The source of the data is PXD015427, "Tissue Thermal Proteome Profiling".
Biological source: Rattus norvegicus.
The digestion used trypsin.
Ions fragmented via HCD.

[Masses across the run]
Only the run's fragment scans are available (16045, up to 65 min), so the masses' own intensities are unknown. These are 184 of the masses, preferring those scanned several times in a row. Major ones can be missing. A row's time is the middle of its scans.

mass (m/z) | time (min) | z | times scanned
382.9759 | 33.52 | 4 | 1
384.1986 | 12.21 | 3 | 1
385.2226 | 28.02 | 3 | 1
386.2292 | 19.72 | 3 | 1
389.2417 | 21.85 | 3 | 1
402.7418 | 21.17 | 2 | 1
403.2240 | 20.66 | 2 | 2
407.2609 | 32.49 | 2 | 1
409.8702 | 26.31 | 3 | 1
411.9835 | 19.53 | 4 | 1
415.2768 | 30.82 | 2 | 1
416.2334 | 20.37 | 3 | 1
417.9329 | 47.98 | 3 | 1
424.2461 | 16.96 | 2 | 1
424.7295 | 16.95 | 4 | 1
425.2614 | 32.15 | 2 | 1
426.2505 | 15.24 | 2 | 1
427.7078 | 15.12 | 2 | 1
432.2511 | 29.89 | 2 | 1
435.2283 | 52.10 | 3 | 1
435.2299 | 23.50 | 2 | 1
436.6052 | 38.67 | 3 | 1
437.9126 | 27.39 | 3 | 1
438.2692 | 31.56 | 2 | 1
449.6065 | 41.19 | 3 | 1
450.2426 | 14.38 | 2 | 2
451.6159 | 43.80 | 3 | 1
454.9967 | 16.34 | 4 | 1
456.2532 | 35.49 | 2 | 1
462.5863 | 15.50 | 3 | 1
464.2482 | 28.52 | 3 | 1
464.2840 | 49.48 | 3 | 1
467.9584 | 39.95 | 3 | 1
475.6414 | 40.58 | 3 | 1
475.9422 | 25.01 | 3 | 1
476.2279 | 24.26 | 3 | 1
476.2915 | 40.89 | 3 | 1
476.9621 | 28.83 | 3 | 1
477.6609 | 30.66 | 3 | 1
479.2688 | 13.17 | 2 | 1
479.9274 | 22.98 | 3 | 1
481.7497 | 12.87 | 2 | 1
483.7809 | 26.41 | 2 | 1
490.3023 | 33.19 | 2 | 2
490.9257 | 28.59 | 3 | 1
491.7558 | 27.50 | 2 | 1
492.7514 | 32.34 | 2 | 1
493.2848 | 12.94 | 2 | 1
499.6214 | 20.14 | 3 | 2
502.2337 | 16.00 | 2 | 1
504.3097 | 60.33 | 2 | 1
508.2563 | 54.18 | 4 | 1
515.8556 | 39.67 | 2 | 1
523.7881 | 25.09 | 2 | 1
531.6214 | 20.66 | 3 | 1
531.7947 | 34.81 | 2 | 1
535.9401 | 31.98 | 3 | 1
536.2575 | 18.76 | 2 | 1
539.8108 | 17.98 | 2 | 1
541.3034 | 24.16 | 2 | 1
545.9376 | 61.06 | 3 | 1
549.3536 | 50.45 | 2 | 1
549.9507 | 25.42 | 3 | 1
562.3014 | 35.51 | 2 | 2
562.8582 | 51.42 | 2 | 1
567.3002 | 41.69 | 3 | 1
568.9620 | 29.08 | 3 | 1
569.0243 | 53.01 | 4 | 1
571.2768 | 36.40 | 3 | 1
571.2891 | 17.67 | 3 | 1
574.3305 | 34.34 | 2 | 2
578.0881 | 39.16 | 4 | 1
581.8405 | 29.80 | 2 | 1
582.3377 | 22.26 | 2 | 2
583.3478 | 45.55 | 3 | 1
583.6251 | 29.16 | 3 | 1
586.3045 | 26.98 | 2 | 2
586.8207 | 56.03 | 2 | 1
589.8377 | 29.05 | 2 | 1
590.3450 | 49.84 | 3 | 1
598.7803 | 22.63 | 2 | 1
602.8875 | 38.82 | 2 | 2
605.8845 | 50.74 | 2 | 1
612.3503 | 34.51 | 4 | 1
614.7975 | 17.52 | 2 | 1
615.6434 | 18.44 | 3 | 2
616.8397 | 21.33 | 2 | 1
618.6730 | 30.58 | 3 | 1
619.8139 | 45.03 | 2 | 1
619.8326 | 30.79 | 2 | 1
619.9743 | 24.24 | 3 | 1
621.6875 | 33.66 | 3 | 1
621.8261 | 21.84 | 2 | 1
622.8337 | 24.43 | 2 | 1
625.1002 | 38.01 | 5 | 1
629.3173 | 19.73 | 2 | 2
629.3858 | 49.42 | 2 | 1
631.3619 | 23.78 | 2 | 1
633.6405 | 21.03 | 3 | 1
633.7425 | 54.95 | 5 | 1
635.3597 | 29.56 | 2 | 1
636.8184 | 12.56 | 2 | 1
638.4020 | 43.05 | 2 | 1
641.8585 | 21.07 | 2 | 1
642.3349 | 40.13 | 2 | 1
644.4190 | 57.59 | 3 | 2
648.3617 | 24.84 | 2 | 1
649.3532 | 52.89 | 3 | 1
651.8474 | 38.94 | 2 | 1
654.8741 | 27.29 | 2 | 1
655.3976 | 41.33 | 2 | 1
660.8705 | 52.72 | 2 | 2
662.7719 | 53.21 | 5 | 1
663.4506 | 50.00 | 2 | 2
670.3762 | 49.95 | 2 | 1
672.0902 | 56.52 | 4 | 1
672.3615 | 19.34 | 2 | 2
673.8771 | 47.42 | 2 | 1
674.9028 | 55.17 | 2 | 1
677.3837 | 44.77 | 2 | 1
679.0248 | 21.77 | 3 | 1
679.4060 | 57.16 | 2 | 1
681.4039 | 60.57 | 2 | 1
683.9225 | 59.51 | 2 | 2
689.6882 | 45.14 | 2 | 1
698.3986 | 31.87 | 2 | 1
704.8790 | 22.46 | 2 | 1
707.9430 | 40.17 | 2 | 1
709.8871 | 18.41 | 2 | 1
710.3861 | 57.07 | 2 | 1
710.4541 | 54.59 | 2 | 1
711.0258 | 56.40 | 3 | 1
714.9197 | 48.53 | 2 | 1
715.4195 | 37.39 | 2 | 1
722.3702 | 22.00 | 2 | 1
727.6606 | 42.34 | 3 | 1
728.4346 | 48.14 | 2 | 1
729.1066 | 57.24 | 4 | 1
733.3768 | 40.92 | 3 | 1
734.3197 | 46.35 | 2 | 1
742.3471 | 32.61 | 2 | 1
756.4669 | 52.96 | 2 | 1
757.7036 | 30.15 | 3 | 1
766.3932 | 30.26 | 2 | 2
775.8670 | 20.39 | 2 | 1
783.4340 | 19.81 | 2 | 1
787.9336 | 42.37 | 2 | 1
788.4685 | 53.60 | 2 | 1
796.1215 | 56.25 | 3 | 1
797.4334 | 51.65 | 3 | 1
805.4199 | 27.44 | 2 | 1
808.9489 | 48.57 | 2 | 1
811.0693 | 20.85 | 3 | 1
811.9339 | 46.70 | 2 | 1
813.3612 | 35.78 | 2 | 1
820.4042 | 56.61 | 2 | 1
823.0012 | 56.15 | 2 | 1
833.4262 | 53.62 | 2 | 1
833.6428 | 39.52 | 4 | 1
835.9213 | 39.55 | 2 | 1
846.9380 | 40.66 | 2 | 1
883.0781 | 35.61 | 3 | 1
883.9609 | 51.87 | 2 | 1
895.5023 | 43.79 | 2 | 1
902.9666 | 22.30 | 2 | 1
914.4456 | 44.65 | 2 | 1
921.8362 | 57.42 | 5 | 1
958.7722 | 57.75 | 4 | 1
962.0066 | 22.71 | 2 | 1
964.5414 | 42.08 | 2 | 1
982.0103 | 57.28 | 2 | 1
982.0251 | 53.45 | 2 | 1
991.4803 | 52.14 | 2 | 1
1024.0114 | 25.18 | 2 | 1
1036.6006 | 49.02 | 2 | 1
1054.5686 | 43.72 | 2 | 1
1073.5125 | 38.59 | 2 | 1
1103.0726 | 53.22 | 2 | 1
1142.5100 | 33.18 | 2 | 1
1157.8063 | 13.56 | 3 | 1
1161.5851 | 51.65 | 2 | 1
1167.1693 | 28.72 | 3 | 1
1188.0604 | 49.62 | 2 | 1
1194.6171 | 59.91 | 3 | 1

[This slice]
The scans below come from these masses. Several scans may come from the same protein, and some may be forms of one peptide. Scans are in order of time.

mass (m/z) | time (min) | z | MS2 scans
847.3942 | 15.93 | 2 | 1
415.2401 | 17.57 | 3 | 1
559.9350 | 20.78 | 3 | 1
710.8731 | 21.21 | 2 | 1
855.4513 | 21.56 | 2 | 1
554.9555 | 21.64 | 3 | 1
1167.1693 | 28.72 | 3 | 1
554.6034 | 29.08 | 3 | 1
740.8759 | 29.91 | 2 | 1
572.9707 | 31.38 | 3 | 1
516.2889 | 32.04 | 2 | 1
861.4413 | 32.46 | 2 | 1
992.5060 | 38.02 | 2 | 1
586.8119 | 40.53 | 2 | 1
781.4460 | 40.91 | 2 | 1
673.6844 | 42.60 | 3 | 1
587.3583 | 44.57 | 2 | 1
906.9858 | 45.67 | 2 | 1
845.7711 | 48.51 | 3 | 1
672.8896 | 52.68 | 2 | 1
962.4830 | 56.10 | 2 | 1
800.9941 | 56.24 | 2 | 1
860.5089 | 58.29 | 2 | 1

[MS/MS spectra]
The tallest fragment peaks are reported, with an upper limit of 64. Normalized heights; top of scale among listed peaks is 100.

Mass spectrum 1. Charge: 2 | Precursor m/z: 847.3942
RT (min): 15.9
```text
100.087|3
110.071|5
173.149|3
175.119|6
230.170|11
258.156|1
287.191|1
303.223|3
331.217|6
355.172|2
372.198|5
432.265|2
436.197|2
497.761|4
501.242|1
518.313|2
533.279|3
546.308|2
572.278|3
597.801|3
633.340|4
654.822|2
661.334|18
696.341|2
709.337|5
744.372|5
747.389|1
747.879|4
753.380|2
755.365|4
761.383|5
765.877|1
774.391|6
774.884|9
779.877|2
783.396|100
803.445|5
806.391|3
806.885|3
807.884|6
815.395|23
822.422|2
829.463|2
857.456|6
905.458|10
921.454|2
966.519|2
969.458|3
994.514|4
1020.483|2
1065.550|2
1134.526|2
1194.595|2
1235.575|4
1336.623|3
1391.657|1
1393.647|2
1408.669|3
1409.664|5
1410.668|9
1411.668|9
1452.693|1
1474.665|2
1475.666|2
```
Best match: (tmt)-TTNDM(ox)IHAENM(ox)R 90%
Protein: Moesin (Msn, O35763)
Ions assigned: 110.071 Imm-H | 175.119 y1 | 230.170 cleaved tag | 258.156 y2-CH4SO | 303.223 a1 | 331.217 b1 | 372.198 y3-CH4SO | 432.265 b2 | 436.197 y3 | 501.242 y4-CH4SO | 518.313 a3 | 546.308 b3 | 572.278 y5-CH4SO | 633.340 a4 | 661.334 b4 | 709.337 y6-CH4SO | 744.372 b5-CH4SO | 815.395 p-CH4SO 2+ | 822.422 y7-CH4SO | 857.456 b6-CH4SO | 921.454 b6 | 969.458 y8-CH4SO | 994.514 b7-CH4SO | 1065.550 b8-CH4SO | 1194.595 b9-CH4SO

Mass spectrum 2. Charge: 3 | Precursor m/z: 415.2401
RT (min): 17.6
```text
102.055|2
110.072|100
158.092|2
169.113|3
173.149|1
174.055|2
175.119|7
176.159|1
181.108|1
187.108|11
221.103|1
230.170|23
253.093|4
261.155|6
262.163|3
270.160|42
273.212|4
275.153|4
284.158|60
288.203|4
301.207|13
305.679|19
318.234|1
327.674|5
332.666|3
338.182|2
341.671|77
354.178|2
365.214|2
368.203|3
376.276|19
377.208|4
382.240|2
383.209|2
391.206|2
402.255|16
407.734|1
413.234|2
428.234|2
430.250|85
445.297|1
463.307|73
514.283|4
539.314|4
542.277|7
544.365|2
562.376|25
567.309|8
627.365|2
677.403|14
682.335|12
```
Best match: (tmt)-AEHDVSK(tmt) 99%
Protein: Transforming, acidic coiled-coil containing protein 1 (Tacc1, A0ABK0LGK2)
Ions assigned: 102.055 Imm-E | 110.072 Imm-H | 187.108 internal VS | 230.170 cleaved tag | 253.093 internal HD | 273.212 a1 | 275.153 b3-H2O 2+ | 284.158 b3 2+ | 301.207 b1 | 332.666 b4-H2O 2+ | 341.671 b4 2+ | 376.276 y1 | 391.206 b5 2+ | 402.255 a2 | 407.734 y5 2+ | 430.250 b2 | 445.297 y2-H2O | 463.307 y2 | 539.314 a3 | 544.365 y3-H2O | 562.376 y3 | 567.309 b3 | 677.403 y4 | 682.335 b4

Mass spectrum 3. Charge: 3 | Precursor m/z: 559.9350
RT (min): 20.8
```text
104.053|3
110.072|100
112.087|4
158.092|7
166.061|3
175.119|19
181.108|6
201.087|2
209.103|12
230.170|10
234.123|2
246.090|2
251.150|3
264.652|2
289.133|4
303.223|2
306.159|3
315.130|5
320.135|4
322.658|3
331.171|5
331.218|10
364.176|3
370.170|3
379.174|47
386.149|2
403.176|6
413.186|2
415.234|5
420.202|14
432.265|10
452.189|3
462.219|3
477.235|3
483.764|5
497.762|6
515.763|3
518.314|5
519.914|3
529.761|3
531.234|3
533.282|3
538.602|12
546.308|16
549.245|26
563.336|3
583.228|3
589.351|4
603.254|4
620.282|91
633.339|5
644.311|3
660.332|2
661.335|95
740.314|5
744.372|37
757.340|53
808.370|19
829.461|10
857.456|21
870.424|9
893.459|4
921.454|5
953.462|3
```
Compared with scan 1, this peptide measures about 15.99 Da lighter. Recurring here: scan 1's b1, b2, b3, b4, b6 and y1. Moved by the same mass: that scan's y3 to 420.202.
Best match: (tmt)-TTNDM(ox)IHAENMR 99%
Protein: Moesin (Msn, O35763)
Ions assigned: 104.053 Imm-M | 110.072 Imm-H | 112.087 Imm-R-NH3 | 158.092 y1-NH3 | 175.119 y1 | 181.108 internal HA-CO | 201.087 internal AE | 209.103 internal HA | 230.170 cleaved tag | 246.090 internal NM | 251.150 internal IH | 289.133 y2-NH3 | 303.223 a1 | 306.159 y2 | 315.130 internal AEN | 331.218 b1 | 370.170 y6-H2O 2+ | 379.174 y6 2+ | 403.176 y3-NH3 | 420.202 y3 | 432.265 b2 | 452.189 internal HAEN | 518.314 a3 | 529.761 b7 2+ | 531.234 y4-H2O | 538.602 p-CH4SO 3+ | 546.308 b3 | 549.245 y4 | 603.254 y5-NH3 | 620.282 y5 | 633.339 a4 | 644.311 b4-NH3 | 661.335 b4 | 740.314 y6-NH3 | 744.372 b5-CH4SO | 757.340 y6 | 808.370 b5 | 857.456 b6-CH4SO | 870.424 y7 | 893.459 a6 | 921.454 b6 | 953.462 y8-CH4SO

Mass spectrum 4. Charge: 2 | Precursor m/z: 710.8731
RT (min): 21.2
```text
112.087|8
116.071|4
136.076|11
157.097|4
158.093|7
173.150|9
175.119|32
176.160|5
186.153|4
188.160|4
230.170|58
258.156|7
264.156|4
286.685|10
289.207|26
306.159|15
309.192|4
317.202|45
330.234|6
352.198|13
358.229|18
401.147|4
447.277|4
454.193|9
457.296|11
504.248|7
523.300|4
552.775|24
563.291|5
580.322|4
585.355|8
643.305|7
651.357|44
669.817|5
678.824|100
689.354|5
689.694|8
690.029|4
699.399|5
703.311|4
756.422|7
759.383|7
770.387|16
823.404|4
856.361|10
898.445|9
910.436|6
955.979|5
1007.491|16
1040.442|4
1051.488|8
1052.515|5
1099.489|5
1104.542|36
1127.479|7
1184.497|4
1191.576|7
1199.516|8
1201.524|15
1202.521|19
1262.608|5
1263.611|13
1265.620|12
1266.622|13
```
Best match: (tmt)-SPPSGDAGPGPPR 99%
Protein: Major facilitator superfamily domain-containing protein 12 (Mfsd12, F1M4E3)
Ions assigned: 112.087 Imm-R-NH3 | 158.093 y1-NH3 | 175.119 y1 | 230.170 cleaved tag | 289.207 a1 | 317.202 b1 | 352.198 y3-NH3 | 454.193 internal PPSGD | 504.248 y11 2+ | 523.300 y5 | 552.775 y12 2+ | 563.291 y6-NH3 | 580.322 y6 | 651.357 y7 | 770.387 b6 | 823.404 y9 | 898.445 b8 | 910.436 y10 | 1007.491 y11 | 1052.515 b10 | 1104.542 y12

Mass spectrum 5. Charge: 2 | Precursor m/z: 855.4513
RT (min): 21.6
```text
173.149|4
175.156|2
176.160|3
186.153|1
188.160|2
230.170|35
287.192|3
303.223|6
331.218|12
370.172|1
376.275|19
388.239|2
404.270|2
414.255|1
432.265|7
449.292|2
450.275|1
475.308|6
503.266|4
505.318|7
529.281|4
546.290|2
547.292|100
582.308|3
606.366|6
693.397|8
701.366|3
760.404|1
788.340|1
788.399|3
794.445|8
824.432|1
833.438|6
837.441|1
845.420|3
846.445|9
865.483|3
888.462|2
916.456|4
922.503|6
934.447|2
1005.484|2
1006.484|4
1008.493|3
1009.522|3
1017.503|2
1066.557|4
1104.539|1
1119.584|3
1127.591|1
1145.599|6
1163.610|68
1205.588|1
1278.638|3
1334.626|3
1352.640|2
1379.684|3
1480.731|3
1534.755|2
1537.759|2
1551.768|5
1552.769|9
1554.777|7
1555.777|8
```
Best match: (tmt)-TTDPGSGATSTEK(tmt) 99%
Protein: Similar to RIKEN cDNA 2010011I20 (Predicted), isoform CRA_a (Fam210b, F7FD17)
Ions assigned: 230.170 cleaved tag | 303.223 a1 | 331.218 b1 | 370.172 internal PGSGA | 376.275 y1 | 404.270 a2 | 414.255 b2-H2O | 432.265 b2 | 505.318 y2 | 529.281 b3-H2O | 547.292 b3 | 582.308 y10 2+ | 606.366 y3 | 693.397 y4 | 701.366 b5 | 760.404 a6 | 788.399 b6 | 794.445 y5 | 845.420 b7 | 846.445 p-H2O 2+ | 865.483 y6 | 888.462 a8 | 916.456 b8 | 922.503 y7 | 1017.503 b9 | 1066.557 y9 | 1104.539 b10 | 1145.599 y10-H2O | 1163.610 y10 | 1205.588 b11 | 1278.638 y11 | 1334.626 b12 | 1379.684 y12

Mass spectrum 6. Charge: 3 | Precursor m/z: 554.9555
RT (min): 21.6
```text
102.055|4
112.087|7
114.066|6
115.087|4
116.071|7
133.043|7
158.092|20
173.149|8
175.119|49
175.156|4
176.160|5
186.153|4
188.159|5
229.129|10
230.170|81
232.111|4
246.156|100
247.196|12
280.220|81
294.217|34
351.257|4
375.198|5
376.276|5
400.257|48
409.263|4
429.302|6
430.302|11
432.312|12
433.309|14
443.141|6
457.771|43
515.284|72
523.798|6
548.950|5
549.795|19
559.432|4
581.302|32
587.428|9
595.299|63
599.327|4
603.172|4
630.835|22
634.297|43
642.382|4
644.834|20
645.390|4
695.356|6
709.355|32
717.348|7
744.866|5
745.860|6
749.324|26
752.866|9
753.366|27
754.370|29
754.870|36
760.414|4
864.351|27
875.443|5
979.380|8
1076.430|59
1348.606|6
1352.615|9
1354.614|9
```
Best match: (tmt)-K(tmt)PDDDC(cam)VEAR 99%
Protein: Coiled-coil domain containing 97 (Ccdc97, D4A4L2)
Ions assigned: 102.055 Imm-E | 112.087 Imm-R-NH3 | 133.043 Imm-C(cam) | 158.092 y1-NH3 | 175.119 y1 | 229.129 y2-NH3 | 230.170 cleaved tag | 246.156 y2 | 294.217 b1 2+ | 375.198 y3 | 400.257 b3 2+ | 443.141 internal PDDD | 457.771 b4 2+ | 515.284 b5 2+ | 548.950 p-H2O 3+ | 559.432 a1 | 587.428 b1 | 595.299 b6 2+ | 603.172 internal PDDDC(cam) | 634.297 y5 | 644.834 b7 2+ | 709.355 b8 2+ | 749.324 y6 | 864.351 y7 | 979.380 y8 | 1076.430 y9

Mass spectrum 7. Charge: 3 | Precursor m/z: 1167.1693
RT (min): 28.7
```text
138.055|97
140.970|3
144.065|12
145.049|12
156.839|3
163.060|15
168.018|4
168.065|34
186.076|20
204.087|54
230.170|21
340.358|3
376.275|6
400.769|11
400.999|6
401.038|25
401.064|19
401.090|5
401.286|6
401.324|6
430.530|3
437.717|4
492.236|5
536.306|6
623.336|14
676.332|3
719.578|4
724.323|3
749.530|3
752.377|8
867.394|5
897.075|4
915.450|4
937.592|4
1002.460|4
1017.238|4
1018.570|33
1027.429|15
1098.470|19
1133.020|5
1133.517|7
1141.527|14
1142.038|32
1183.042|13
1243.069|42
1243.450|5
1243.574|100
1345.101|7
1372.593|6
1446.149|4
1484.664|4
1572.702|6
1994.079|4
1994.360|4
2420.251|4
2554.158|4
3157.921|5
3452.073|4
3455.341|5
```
Best match: (tmt)-N(HexNAc2Hex5)ETHSIC(cam)LAC(cam)DESC(cam)K(tmt) as its M+1 isotope 90%
Protein: Protein disulfide isomerase Creld2 (Creld2, Q4G063)
Ions assigned: 138.055 oxonium HexNAc fragment | 144.065 oxonium HexNAc fragment | 168.065 oxonium HexNAc-2H2O | 186.076 oxonium HexNAc-H2O | 204.087 oxonium HexNAc | 230.170 cleaved tag | 376.275 y1 | 536.306 y2 | 623.336 y3 | 752.377 y4 | 867.394 y5 | 1027.429 y6 | 1098.470 y7 | 1141.527 Y0 2+ | 1142.038 Y0 2+ M+1 | 1243.069 Y1 2+ | 1243.574 Y1 2+ M+1 | 1484.664 y10

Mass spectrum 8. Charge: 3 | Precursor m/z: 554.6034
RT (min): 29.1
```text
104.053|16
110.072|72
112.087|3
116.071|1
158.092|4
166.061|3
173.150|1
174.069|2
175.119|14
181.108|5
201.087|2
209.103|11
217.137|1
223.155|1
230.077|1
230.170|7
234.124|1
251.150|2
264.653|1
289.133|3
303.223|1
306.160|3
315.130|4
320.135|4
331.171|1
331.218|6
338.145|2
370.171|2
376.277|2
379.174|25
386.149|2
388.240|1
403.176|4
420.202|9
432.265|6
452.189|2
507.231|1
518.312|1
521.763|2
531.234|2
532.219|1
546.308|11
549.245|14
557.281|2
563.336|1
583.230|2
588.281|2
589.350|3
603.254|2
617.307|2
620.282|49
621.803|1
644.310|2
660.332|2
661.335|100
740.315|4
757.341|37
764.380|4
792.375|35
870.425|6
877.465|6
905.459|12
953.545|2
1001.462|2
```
Compared with scan 3, the neutral mass is about 15.99 Da lighter. Recurring here: scan 3's y1, y2, y3, y4, y5, y6, y6 2+ and y7. Moved by the same mass, divided by the ion's charge: scan 3's b5 to 792.375, b6 to 905.459, b7 2+ to 521.763.
Best match: (tmt)-TTNDMIHAENMR 99%
Protein: Moesin (Msn, O35763)
Ions assigned: 104.053 Imm-M | 110.072 Imm-H | 112.087 Imm-R-NH3 | 158.092 y1-NH3 | 175.119 y1 | 181.108 internal HA-CO | 201.087 internal AE | 209.103 internal HA | 223.155 internal IH-CO | 230.077 internal ND | 230.170 cleaved tag | 251.150 internal IH | 289.133 y2-NH3 | 303.223 a1 | 306.160 y2 | 315.130 internal AEN | 320.135 internal HAE-H2O | 331.218 b1 | 338.145 internal HAE | 370.171 y6-H2O 2+ | 379.174 y6 2+ | 403.176 y3-NH3 | 420.202 y3 | 432.265 b2 | 452.189 internal HAEN | 518.312 a3 | 521.763 b7 2+ | 531.234 y4-H2O | 532.219 y4-NH3 | 546.308 b3 | 549.245 y4 | 557.281 b8 2+ | 603.254 y5-NH3 | 620.282 y5 | 621.803 b9 2+ | 644.310 b4-NH3 | 661.335 b4 | 740.315 y6-NH3 | 757.341 y6 | 764.380 a5 | 792.375 b5 | 870.425 y7 | 877.465 a6 | 905.459 b6 | 1001.462 y8

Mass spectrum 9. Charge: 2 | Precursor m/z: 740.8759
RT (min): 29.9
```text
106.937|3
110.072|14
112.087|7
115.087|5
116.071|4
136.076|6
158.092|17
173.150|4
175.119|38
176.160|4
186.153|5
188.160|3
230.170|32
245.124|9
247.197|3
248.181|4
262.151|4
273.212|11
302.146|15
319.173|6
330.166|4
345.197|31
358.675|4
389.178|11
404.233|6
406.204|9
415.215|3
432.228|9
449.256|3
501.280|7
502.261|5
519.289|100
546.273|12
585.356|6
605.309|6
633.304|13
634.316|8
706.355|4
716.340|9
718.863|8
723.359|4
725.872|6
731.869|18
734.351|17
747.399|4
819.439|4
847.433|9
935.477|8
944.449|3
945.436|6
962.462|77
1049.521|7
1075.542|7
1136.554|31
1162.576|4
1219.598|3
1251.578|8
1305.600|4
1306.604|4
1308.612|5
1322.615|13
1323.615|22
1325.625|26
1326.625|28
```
Best match: (tmt)-DSNSTLDLSGSR 99%
Protein: Zinc finger, MYND-type containing 8 (Zmynd8, A0A8I5XZV4)
Ions assigned: 112.087 Imm-R-NH3 | 158.092 y1-NH3 | 175.119 y1 | 230.170 cleaved tag | 245.124 y2-NH3 | 262.151 y2 | 302.146 y3-NH3 | 319.173 y3 | 330.166 internal TLD | 345.197 b1 | 389.178 y4-NH3 | 404.233 a2 | 406.204 y4 | 432.228 b2 | 501.280 y5-H2O | 502.261 y5-NH3 | 519.289 y5 | 546.273 b3 | 605.309 a4 | 633.304 b4 | 634.316 y6 | 706.355 a5 | 716.340 b5-H2O | 731.869 p-H2O 2+ | 734.351 b5 | 747.399 y7 | 819.439 a6 | 847.433 b6 | 935.477 y9 | 944.449 b7-H2O | 945.436 b7-NH3 | 962.462 b7 | 1049.521 y10 | 1075.542 b8 | 1136.554 y11 | 1162.576 b9 | 1219.598 b10

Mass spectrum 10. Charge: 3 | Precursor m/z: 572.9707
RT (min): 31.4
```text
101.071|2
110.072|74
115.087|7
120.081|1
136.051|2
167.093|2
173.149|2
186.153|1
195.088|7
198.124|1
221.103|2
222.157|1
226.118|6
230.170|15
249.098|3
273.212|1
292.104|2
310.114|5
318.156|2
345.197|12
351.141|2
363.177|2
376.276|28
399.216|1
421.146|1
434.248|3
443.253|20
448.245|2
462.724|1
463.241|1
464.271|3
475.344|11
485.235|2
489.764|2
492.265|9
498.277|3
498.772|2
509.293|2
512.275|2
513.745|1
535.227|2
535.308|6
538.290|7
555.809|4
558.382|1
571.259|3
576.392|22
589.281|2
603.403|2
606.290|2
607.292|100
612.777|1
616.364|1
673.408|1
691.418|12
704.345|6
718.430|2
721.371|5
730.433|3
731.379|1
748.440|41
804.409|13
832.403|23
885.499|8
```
Best match: (tmt)-DFDPQHGDTVK(tmt) 99%
Protein: Tyrosine-protein kinase HCK (Hck, P50545)
Ions assigned: 101.071 Imm-Q | 110.072 Imm-H | 120.081 Imm-F | 167.093 internal HG-CO | 195.088 internal HG | 198.124 internal PQ-CO | 226.118 internal PQ | 230.170 cleaved tag | 310.114 internal HGD | 345.197 b1 | 363.177 internal PQH | 376.276 y1 | 434.248 y6-H2O 2+ | 443.253 y6 2+ | 464.271 a2 | 475.344 y2 | 485.235 b6 2+ | 492.265 b2 | 498.277 y7-H2O 2+ | 498.772 y7-NH3 2+ | 513.745 b7 2+ | 535.227 internal PQHGD | 555.809 y8 2+ | 558.382 y3-H2O | 571.259 b8 2+ | 576.392 y3 | 589.281 b3-H2O | 607.292 b3 | 612.777 b9-H2O 2+ | 673.408 y4-H2O | 691.418 y4 | 704.345 b4 | 730.433 y5-H2O | 748.440 y5 | 804.409 a5 | 832.403 b5 | 885.499 y6

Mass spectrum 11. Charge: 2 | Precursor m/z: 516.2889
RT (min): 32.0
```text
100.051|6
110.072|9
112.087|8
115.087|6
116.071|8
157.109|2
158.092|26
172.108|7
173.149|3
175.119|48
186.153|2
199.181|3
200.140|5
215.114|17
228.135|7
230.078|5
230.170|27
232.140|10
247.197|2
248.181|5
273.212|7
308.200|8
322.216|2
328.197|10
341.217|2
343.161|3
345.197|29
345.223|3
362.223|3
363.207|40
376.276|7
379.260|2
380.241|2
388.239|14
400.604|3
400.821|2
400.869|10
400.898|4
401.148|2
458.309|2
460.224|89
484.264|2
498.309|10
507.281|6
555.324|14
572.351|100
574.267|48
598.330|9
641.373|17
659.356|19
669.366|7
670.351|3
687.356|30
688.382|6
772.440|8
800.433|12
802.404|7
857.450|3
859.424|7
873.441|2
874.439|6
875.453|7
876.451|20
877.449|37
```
Best match: (tmt)-DN(deam)NLLGR 99%
Protein: Heat shock 70 kDa protein 1-like (Hspa1l, P55063) (or a close relative)
Ions assigned: 112.087 Imm-R-NH3 | 157.109 y1-H2O | 158.092 y1-NH3 | 175.119 y1 | 200.140 internal NL-CO | 215.114 y2-NH3 | 228.135 internal NL | 230.078 internal N(deam)N | 230.170 cleaved tag | 232.140 y2 | 328.197 y3-NH3 | 341.217 internal NLL | 343.161 internal N(deam)NL | 345.197 b1 | 345.223 y3 | 458.309 y4 | 460.224 b2 | 507.281 p-H2O 2+ | 555.324 y5-NH3 | 572.351 y5 | 574.267 b3 | 659.356 a4 | 670.351 y6-NH3 | 687.356 b4 | 772.440 a5 | 800.433 b5 | 857.450 b6

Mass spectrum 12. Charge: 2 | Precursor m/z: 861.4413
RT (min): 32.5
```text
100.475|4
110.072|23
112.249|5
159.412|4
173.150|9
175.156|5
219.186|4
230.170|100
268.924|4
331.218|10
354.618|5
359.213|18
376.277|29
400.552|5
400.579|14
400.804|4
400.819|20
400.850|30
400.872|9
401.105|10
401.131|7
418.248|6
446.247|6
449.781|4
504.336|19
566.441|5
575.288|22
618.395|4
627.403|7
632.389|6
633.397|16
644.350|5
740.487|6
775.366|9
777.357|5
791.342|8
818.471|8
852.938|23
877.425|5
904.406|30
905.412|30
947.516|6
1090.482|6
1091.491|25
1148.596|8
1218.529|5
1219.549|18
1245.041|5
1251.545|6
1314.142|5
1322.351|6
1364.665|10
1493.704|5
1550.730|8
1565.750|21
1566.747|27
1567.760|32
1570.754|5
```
Best match: (tmt)-ESEAEEWQQK(tmt) 99%
Protein: a variant or close relative of Moesin (Msn, O35763)
Ions assigned: 230.170 cleaved tag | 331.218 a1 | 359.213 b1 | 376.277 y1 | 418.248 a2 | 446.247 b2 | 504.336 y2 | 575.288 b3 | 632.389 y3 | 775.366 b5 | 818.471 y4 | 852.938 p-NH3 2+ | 904.406 b6 | 905.412 b6 M+1 | 947.516 y5 | 1090.482 b7 | 1218.529 b8

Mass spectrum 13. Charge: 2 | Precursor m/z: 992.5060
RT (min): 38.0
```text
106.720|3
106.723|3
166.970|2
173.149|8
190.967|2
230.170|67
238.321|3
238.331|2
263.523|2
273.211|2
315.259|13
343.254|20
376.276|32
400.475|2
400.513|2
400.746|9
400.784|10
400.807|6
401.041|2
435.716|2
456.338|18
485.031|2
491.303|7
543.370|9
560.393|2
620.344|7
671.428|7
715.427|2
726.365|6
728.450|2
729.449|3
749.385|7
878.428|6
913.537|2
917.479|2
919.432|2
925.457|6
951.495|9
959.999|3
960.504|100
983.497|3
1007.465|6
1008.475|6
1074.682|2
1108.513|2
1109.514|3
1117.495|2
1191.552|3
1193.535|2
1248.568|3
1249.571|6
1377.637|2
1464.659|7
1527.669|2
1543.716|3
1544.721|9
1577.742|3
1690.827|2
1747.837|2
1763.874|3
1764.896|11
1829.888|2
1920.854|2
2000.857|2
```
Best match: (tmt)-LLSQGM(ox)TEEEEDK(tmt) as its M+1 isotope 99%
Protein: Phosphoinositide 3-kinase regulatory subunit 4 (Pik3r4, P0C0R5)
Ions assigned: 230.170 cleaved tag | 315.259 a1 | 343.254 b1 | 376.276 y1 | 456.338 b2 | 491.303 y2 | 543.370 b3 | 620.344 y3 | 671.428 b4 | 728.450 b5 | 729.449 b5 M+1 | 749.385 y4 | 878.428 y5 | 959.999 p-CH4SO 2+ | 960.504 p-CH4SO 2+ M+1 | 983.497 p-NH3 2+ | 1007.465 y6 | 1008.475 y6 M+1 | 1108.513 y7 | 1109.514 y7 M+1 | 1191.552 y8-CH4SO | 1527.669 y11

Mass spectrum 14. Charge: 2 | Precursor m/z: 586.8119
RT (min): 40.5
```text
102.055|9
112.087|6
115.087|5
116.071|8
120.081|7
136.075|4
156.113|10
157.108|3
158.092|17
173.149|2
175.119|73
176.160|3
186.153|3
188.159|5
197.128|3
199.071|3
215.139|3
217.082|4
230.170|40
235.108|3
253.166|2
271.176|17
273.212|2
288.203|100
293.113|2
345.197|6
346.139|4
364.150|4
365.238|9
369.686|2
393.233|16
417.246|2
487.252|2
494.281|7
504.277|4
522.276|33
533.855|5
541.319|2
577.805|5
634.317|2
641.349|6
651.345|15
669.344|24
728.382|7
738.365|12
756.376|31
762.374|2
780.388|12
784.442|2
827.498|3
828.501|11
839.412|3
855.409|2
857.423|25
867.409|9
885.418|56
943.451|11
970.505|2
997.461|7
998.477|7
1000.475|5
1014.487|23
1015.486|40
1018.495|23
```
Best match: (tmt)-YEFSEIR 99%
Protein: Protein disulfide isomerase Creld2 (Creld2, Q4G063)
Ions assigned: 102.055 Imm-E | 112.087 Imm-R-NH3 | 120.081 Imm-F | 136.075 Imm-Y | 157.108 y1-H2O | 158.092 y1-NH3 | 175.119 y1 | 199.071 internal SE-H2O | 217.082 internal SE | 230.170 cleaved tag | 235.108 internal FS | 271.176 y2-NH3 | 288.203 y2 | 346.139 internal EFS-H2O | 364.150 internal EFS | 365.238 a1 | 393.233 b1 | 417.246 y3 | 487.252 y4-NH3 | 494.281 a2 | 504.277 y4 | 522.276 b2 | 577.805 p-H2O 2+ | 634.317 y5-NH3 | 641.349 a3 | 651.345 y5 | 669.344 b3 | 728.382 a4 | 738.365 b4-H2O | 756.376 b4 | 762.374 y6-H2O | 780.388 y6 | 857.423 a5 | 867.409 b5-H2O | 885.418 b5

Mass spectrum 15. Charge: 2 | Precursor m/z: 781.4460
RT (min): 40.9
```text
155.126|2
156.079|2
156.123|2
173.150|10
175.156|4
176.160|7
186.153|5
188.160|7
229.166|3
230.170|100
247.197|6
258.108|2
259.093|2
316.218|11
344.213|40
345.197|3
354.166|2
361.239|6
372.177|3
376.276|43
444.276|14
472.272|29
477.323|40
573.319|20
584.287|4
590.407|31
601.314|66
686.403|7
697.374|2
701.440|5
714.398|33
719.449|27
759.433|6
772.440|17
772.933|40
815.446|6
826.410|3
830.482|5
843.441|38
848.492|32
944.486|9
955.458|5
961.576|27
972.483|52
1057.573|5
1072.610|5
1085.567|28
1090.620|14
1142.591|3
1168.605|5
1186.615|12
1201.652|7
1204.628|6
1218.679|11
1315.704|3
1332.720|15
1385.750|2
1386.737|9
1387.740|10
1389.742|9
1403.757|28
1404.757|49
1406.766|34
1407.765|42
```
Best match: (tmt)-NQEIEELTK(tmt) 99%
Protein: Transforming, acidic coiled-coil containing protein 1 (Tacc1, A0ABK0LGK2)
Ions assigned: 230.170 cleaved tag | 258.108 internal QE | 259.093 internal EE | 316.218 a1 | 344.213 b1 | 354.166 internal EIE-H2O | 372.177 internal EIE | 376.276 y1 | 444.276 a2 | 472.272 b2 | 477.323 y2 | 573.319 a3 | 584.287 b3-NH3 | 590.407 y3 | 601.314 b3 | 686.403 a4 | 697.374 b4-NH3 | 701.440 y4-H2O | 714.398 b4 | 719.449 y4 | 772.440 p-H2O 2+ | 772.933 p-NH3 2+ | 815.446 a5 | 826.410 b5-NH3 | 830.482 y5-H2O | 843.441 b5 | 848.492 y5 | 944.486 a6 | 955.458 b6-NH3 | 961.576 y6 | 972.483 b6 | 1057.573 a7 | 1072.610 y7-H2O | 1085.567 b7 | 1090.620 y7 | 1168.605 b8-H2O | 1186.615 b8 | 1201.652 y8-NH3 | 1218.679 y8

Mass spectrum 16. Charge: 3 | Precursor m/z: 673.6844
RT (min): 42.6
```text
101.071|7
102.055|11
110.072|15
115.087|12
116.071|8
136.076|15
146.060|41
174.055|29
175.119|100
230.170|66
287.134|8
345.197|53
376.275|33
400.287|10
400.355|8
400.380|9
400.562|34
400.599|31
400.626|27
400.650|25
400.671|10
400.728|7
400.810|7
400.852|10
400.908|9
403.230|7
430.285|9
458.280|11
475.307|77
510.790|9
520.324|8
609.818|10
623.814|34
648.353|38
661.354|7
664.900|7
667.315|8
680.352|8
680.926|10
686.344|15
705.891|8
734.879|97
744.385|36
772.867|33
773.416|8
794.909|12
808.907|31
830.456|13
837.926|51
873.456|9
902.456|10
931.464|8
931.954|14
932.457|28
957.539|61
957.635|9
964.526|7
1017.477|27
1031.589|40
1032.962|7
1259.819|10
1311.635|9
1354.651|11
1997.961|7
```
Best match: no confident match

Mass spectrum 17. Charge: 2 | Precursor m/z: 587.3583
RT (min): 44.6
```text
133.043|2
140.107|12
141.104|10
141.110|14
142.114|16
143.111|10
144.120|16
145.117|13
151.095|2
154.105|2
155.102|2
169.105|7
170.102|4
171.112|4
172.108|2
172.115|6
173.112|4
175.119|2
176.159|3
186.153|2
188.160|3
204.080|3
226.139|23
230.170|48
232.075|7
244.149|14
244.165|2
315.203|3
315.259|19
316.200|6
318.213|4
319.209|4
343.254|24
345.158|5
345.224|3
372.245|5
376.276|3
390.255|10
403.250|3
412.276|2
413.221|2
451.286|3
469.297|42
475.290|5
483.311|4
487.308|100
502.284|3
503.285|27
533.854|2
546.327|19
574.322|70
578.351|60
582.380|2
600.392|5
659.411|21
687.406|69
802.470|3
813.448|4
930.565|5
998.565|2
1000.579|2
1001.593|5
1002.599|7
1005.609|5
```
Best match: unidentified

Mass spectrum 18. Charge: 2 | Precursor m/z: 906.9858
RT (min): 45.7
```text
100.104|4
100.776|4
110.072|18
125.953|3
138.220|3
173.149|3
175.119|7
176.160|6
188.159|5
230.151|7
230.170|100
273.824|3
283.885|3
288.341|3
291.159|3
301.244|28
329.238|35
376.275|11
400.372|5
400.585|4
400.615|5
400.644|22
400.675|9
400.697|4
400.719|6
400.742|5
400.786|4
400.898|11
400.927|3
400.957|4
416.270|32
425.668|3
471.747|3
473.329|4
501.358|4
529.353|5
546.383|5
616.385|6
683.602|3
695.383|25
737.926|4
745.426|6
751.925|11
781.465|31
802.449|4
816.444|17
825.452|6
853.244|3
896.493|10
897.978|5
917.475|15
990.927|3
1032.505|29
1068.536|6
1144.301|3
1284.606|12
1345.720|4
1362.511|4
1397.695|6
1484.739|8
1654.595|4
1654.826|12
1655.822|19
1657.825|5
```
Best match: (tmt)-VSISEGDDK(tmt)IEY 99%
Protein: rRNA 2'-O-methyltransferase fibrillarin (Fbl, P22509)
Ions assigned: 230.170 cleaved tag | 301.244 a1 | 329.238 b1 | 416.270 b2 | 501.358 a3 | 529.353 b3 | 616.385 b4 | 695.383 b9 2+ | 745.426 b5 | 751.925 b10 2+ | 781.465 y4 | 802.449 b6 | 816.444 b11 2+ | 896.493 y5 | 897.978 p-H2O 2+ | 917.475 b7 | 1032.505 b8 | 1068.536 y7 | 1284.606 y9 | 1397.695 y10 | 1484.739 y11

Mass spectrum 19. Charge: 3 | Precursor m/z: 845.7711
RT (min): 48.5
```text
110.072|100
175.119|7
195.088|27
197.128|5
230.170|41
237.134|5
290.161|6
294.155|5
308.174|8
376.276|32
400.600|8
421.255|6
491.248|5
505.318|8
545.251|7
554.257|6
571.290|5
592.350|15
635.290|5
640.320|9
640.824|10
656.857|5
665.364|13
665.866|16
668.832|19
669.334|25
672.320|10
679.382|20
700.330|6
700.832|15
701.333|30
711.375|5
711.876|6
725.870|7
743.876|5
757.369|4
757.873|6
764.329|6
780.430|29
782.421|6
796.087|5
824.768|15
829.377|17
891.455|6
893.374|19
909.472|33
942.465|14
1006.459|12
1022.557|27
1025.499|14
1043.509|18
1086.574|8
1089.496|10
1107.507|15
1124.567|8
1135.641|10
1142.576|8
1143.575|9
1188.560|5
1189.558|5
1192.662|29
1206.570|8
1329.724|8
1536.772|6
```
Best match: (tmt)-M(ox)EEEELTVHGLLETSSEK(tmt) 99%
Protein: Transforming, acidic coiled-coil containing protein 1 (Tacc1, A0ABK0LGK2)
Ions assigned: 110.072 Imm-H | 195.088 internal HG | 230.170 cleaved tag | 237.134 internal VH | 294.155 internal VHG | 308.174 internal HGL | 376.276 y1 | 421.255 internal HGLL | 505.318 y2 | 571.290 b3-CH4SO | 592.350 y3 | 635.290 b3 | 665.364 y10 2+ | 665.866 y10 2+ M+1 | 672.320 b9 2+ | 679.382 y4 | 700.330 b4-CH4SO | 700.832 b10 2+ | 757.369 b11 2+ | 757.873 b11 2+ M+1 | 764.329 b4 | 780.430 y5 | 829.377 b5-CH4SO | 891.455 y6-H2O | 893.374 b5 | 909.472 y6 | 942.465 b6-CH4SO | 1006.459 b6 | 1022.557 y7 | 1043.509 b7-CH4SO | 1089.496 b7-H2O | 1107.507 b7 | 1135.641 y8 | 1142.576 b8-CH4SO | 1143.575 b8-CH4SO M+1 | 1188.560 b8-H2O | 1189.558 b8-H2O M+1 | 1192.662 y9 | 1206.570 b8 | 1329.724 y10

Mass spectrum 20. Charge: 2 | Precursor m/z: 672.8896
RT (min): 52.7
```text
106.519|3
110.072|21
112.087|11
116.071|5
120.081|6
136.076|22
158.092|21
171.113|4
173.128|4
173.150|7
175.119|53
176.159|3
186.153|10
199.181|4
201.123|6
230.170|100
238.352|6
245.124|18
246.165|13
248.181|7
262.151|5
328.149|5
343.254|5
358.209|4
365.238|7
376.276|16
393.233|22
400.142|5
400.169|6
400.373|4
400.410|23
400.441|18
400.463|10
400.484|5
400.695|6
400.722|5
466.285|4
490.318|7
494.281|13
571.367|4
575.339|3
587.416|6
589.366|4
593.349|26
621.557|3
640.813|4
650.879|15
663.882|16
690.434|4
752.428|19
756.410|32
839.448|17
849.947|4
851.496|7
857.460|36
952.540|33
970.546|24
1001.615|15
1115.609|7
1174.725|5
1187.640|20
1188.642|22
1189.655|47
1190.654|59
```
Best match: (tmt)-YTVYTLISR 99%
Protein: Integrin alpha-D (Itgad, Q9QYE7)
Ions assigned: 112.087 Imm-R-NH3 | 136.076 Imm-Y | 158.092 y1-NH3 | 173.128 internal TV-CO | 175.119 y1 | 201.123 internal TV | 230.170 cleaved tag | 245.124 y2-NH3 | 262.151 y2 | 358.209 y3-NH3 | 365.238 a1 | 393.233 b1 | 466.285 a2 | 494.281 b2 | 575.339 b3-H2O | 589.366 y5 | 593.349 b3 | 663.882 p-H2O 2+ | 752.428 y6 | 756.410 b4 | 839.448 b5-H2O | 851.496 y7 | 857.460 b5 | 952.540 y8 | 970.546 b6

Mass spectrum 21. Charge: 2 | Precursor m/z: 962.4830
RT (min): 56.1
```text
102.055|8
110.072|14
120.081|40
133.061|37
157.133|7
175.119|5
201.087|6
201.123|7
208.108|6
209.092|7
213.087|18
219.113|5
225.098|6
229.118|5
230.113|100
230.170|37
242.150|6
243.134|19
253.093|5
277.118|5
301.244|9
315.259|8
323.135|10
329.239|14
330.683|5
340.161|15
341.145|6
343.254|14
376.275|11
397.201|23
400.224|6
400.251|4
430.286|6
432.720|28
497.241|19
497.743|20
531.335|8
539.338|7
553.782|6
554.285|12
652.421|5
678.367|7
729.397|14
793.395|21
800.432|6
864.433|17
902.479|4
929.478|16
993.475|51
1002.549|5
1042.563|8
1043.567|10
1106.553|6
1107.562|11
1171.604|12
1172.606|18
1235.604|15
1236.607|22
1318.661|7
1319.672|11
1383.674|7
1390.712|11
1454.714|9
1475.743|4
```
Best match: (tmt)-VTTM(ox)DAELEFAIQPN 99%
Protein: Moesin (Msn, O35763) (or a close relative)
Ions assigned: 102.055 Imm-E | 120.081 Imm-F | 133.061 y1 | 201.087 internal AE | 213.087 y2-NH3 | 219.113 internal FA | 230.113 y2 | 230.170 cleaved tag | 242.150 internal IQ | 243.134 internal EL | 277.118 internal EF | 301.244 a1 | 329.239 b1 | 340.161 y3-H2O | 341.145 y3-NH3 | 430.286 b2 | 531.335 b3 | 678.367 b4 | 729.397 b5-CH4SO | 793.395 b5 | 800.432 b6-CH4SO | 864.433 b6 | 929.478 b7-CH4SO | 993.475 b7 | 1042.563 b8-CH4SO | 1043.567 b8-CH4SO M+1 | 1106.553 b8 | 1171.604 b9-CH4SO | 1235.604 b9 | 1236.607 b9 M+1

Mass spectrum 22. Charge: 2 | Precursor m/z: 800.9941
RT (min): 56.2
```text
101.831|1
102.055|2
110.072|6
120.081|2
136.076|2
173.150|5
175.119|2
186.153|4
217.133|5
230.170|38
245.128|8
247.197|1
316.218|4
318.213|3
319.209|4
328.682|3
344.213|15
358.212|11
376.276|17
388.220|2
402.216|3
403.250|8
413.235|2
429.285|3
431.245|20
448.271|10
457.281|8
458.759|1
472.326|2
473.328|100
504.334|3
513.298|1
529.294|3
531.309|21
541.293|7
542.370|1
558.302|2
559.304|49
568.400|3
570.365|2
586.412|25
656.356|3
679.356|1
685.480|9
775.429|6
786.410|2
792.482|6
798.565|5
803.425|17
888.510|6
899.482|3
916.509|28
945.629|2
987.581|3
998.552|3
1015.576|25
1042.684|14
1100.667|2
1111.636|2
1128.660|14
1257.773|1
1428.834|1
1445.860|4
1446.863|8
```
Best match: (tmt)-NSQPFLVLPK(tmt) 99%
Protein: Protein Niban 1 (Niban1, Q9ESN0)
Ions assigned: 120.081 Imm-F | 217.133 internal PF-CO | 230.170 cleaved tag | 245.128 internal PF | 316.218 a1 | 344.213 b1 | 358.212 internal PFL | 376.276 y1 | 403.250 a2 | 413.235 b2-H2O | 431.245 b2 | 457.281 internal PFLV | 473.328 y2 | 531.309 a3 | 541.293 b3-H2O | 559.304 b3 | 568.400 y3-H2O | 570.365 internal PFLVL | 586.412 y3 | 656.356 b4 | 685.480 y4 | 775.429 a5 | 792.482 p-NH3 2+ | 798.565 y5 | 803.425 b5 | 888.510 a6 | 899.482 b6-NH3 | 916.509 b6 | 945.629 y6 | 987.581 a7 | 998.552 b7-NH3 | 1015.576 b7 | 1042.684 y7 | 1100.667 a8 | 1111.636 b8-NH3 | 1128.660 b8 | 1257.773 y9

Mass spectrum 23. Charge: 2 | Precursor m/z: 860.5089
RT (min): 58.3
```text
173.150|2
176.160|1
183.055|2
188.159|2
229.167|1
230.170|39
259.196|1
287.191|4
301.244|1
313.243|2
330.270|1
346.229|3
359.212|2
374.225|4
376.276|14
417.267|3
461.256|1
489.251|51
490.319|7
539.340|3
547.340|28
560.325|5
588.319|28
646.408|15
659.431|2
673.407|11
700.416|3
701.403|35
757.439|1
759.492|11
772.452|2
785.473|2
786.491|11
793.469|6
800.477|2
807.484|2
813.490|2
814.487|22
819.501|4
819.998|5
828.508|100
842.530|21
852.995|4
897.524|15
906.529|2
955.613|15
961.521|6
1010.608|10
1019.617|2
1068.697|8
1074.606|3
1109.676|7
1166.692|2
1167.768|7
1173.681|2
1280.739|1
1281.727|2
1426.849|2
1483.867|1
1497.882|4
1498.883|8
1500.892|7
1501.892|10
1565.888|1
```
Best match: (tmt)-GSDVIIM(ox)LVGNK(tmt) 99%
Protein: Ras-related protein Rab-6A (Rab6a, Q9WVB1)
Ions assigned: 230.170 cleaved tag | 259.196 a1 | 287.191 b1 | 346.229 a2 | 374.225 b2 | 376.276 y1 | 461.256 a3 | 489.251 b3 | 490.319 y2 | 547.340 y3 | 560.325 a4 | 588.319 b4 | 646.408 y4 | 673.407 a5 | 701.403 b5 | 759.492 y5 | 786.491 a6 | 814.487 b6 | 828.508 p-CH4SO 2+ | 842.530 y6-CH4SO | 897.524 b7-CH4SO | 906.529 y6 | 955.613 y7-CH4SO | 961.521 b7 | 1010.608 b8-CH4SO | 1019.617 y7 | 1068.697 y8-CH4SO | 1074.606 b8 | 1109.676 b9-CH4SO | 1166.692 b10-CH4SO | 1167.768 y9-CH4SO | 1173.681 b9 | 1280.739 b11-CH4SO

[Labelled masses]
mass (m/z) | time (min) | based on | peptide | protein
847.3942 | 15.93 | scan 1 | (tmt)-TTNDM(ox)IHAENM(ox)R | Msn
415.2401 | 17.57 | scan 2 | (tmt)-AEHDVSK(tmt) | Tacc1
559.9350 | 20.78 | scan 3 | (tmt)-TTNDM(ox)IHAENMR | Msn
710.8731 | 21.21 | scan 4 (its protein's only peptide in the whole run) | (tmt)-SPPSGDAGPGPPR | Mfsd12 (rests on one peptide)
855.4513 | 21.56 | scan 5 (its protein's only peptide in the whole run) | (tmt)-TTDPGSGATSTEK(tmt) | Fam210b (rests on one peptide)
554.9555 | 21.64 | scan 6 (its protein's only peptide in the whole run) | (tmt)-K(tmt)PDDDC(cam)VEAR | Ccdc97 (rests on one peptide)
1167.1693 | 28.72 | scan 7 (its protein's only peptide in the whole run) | (tmt)-N(HexNAc2Hex5)ETHSIC(cam)LAC(cam)DESC(cam)K(tmt) as its M+1 isotope | Creld2 (rests on one peptide)
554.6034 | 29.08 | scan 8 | (tmt)-TTNDMIHAENMR | Msn
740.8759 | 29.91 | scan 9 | (tmt)-DSNSTLDLSGSR | Zmynd8
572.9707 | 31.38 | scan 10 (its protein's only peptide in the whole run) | (tmt)-DFDPQHGDTVK(tmt) | Hck (rests on one peptide)
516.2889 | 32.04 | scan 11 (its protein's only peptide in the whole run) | (tmt)-DN(deam)NLLGR | Hspa1l (or a close relative) (rests on one peptide)
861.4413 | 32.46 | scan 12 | (tmt)-ESEAEEWQQK(tmt) | a variant or close relative of Msn
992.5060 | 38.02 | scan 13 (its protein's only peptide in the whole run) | (tmt)-LLSQGM(ox)TEEEEDK(tmt) as its M+1 isotope | Pik3r4 (rests on one peptide)
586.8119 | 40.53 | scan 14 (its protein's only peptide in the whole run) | (tmt)-YEFSEIR | Creld2 (rests on one peptide)
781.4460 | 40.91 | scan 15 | (tmt)-NQEIEELTK(tmt) | Tacc1
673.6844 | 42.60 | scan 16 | unknown | -
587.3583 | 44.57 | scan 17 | unknown | -
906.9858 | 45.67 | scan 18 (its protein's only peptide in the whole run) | (tmt)-VSISEGDDK(tmt)IEY | Fbl (rests on one peptide)
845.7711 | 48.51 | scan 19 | (tmt)-M(ox)EEEELTVHGLLETSSEK(tmt) | Tacc1
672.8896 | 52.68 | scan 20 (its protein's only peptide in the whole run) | (tmt)-YTVYTLISR | Itgad (rests on one peptide)
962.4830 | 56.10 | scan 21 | (tmt)-VTTM(ox)DAELEFAIQPN | Msn (or a close relative)
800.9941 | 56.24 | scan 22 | (tmt)-NSQPFLVLPK(tmt) | Niban1
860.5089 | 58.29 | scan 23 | (tmt)-GSDVIIM(ox)LVGNK(tmt) | Rab6a

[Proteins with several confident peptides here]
- Scans 1, 3, 8, 12 and 21: 3 peptides of Moesin (Msn, O35763) or of its close relatives.
- Scans 2, 15 and 19: 3 peptides of Transforming, acidic coiled-coil containing protein 1 (Tacc1, A0ABK0LGK2). These scans cover residues 161-167, 551-568 and 772-780 of its 793 residues.
- Scans 7 and 14: 2 peptides of Protein disulfide isomerase Creld2 (Creld2, Q4G063). These scans cover residues 65-71 and 187-201 of its 349 residues.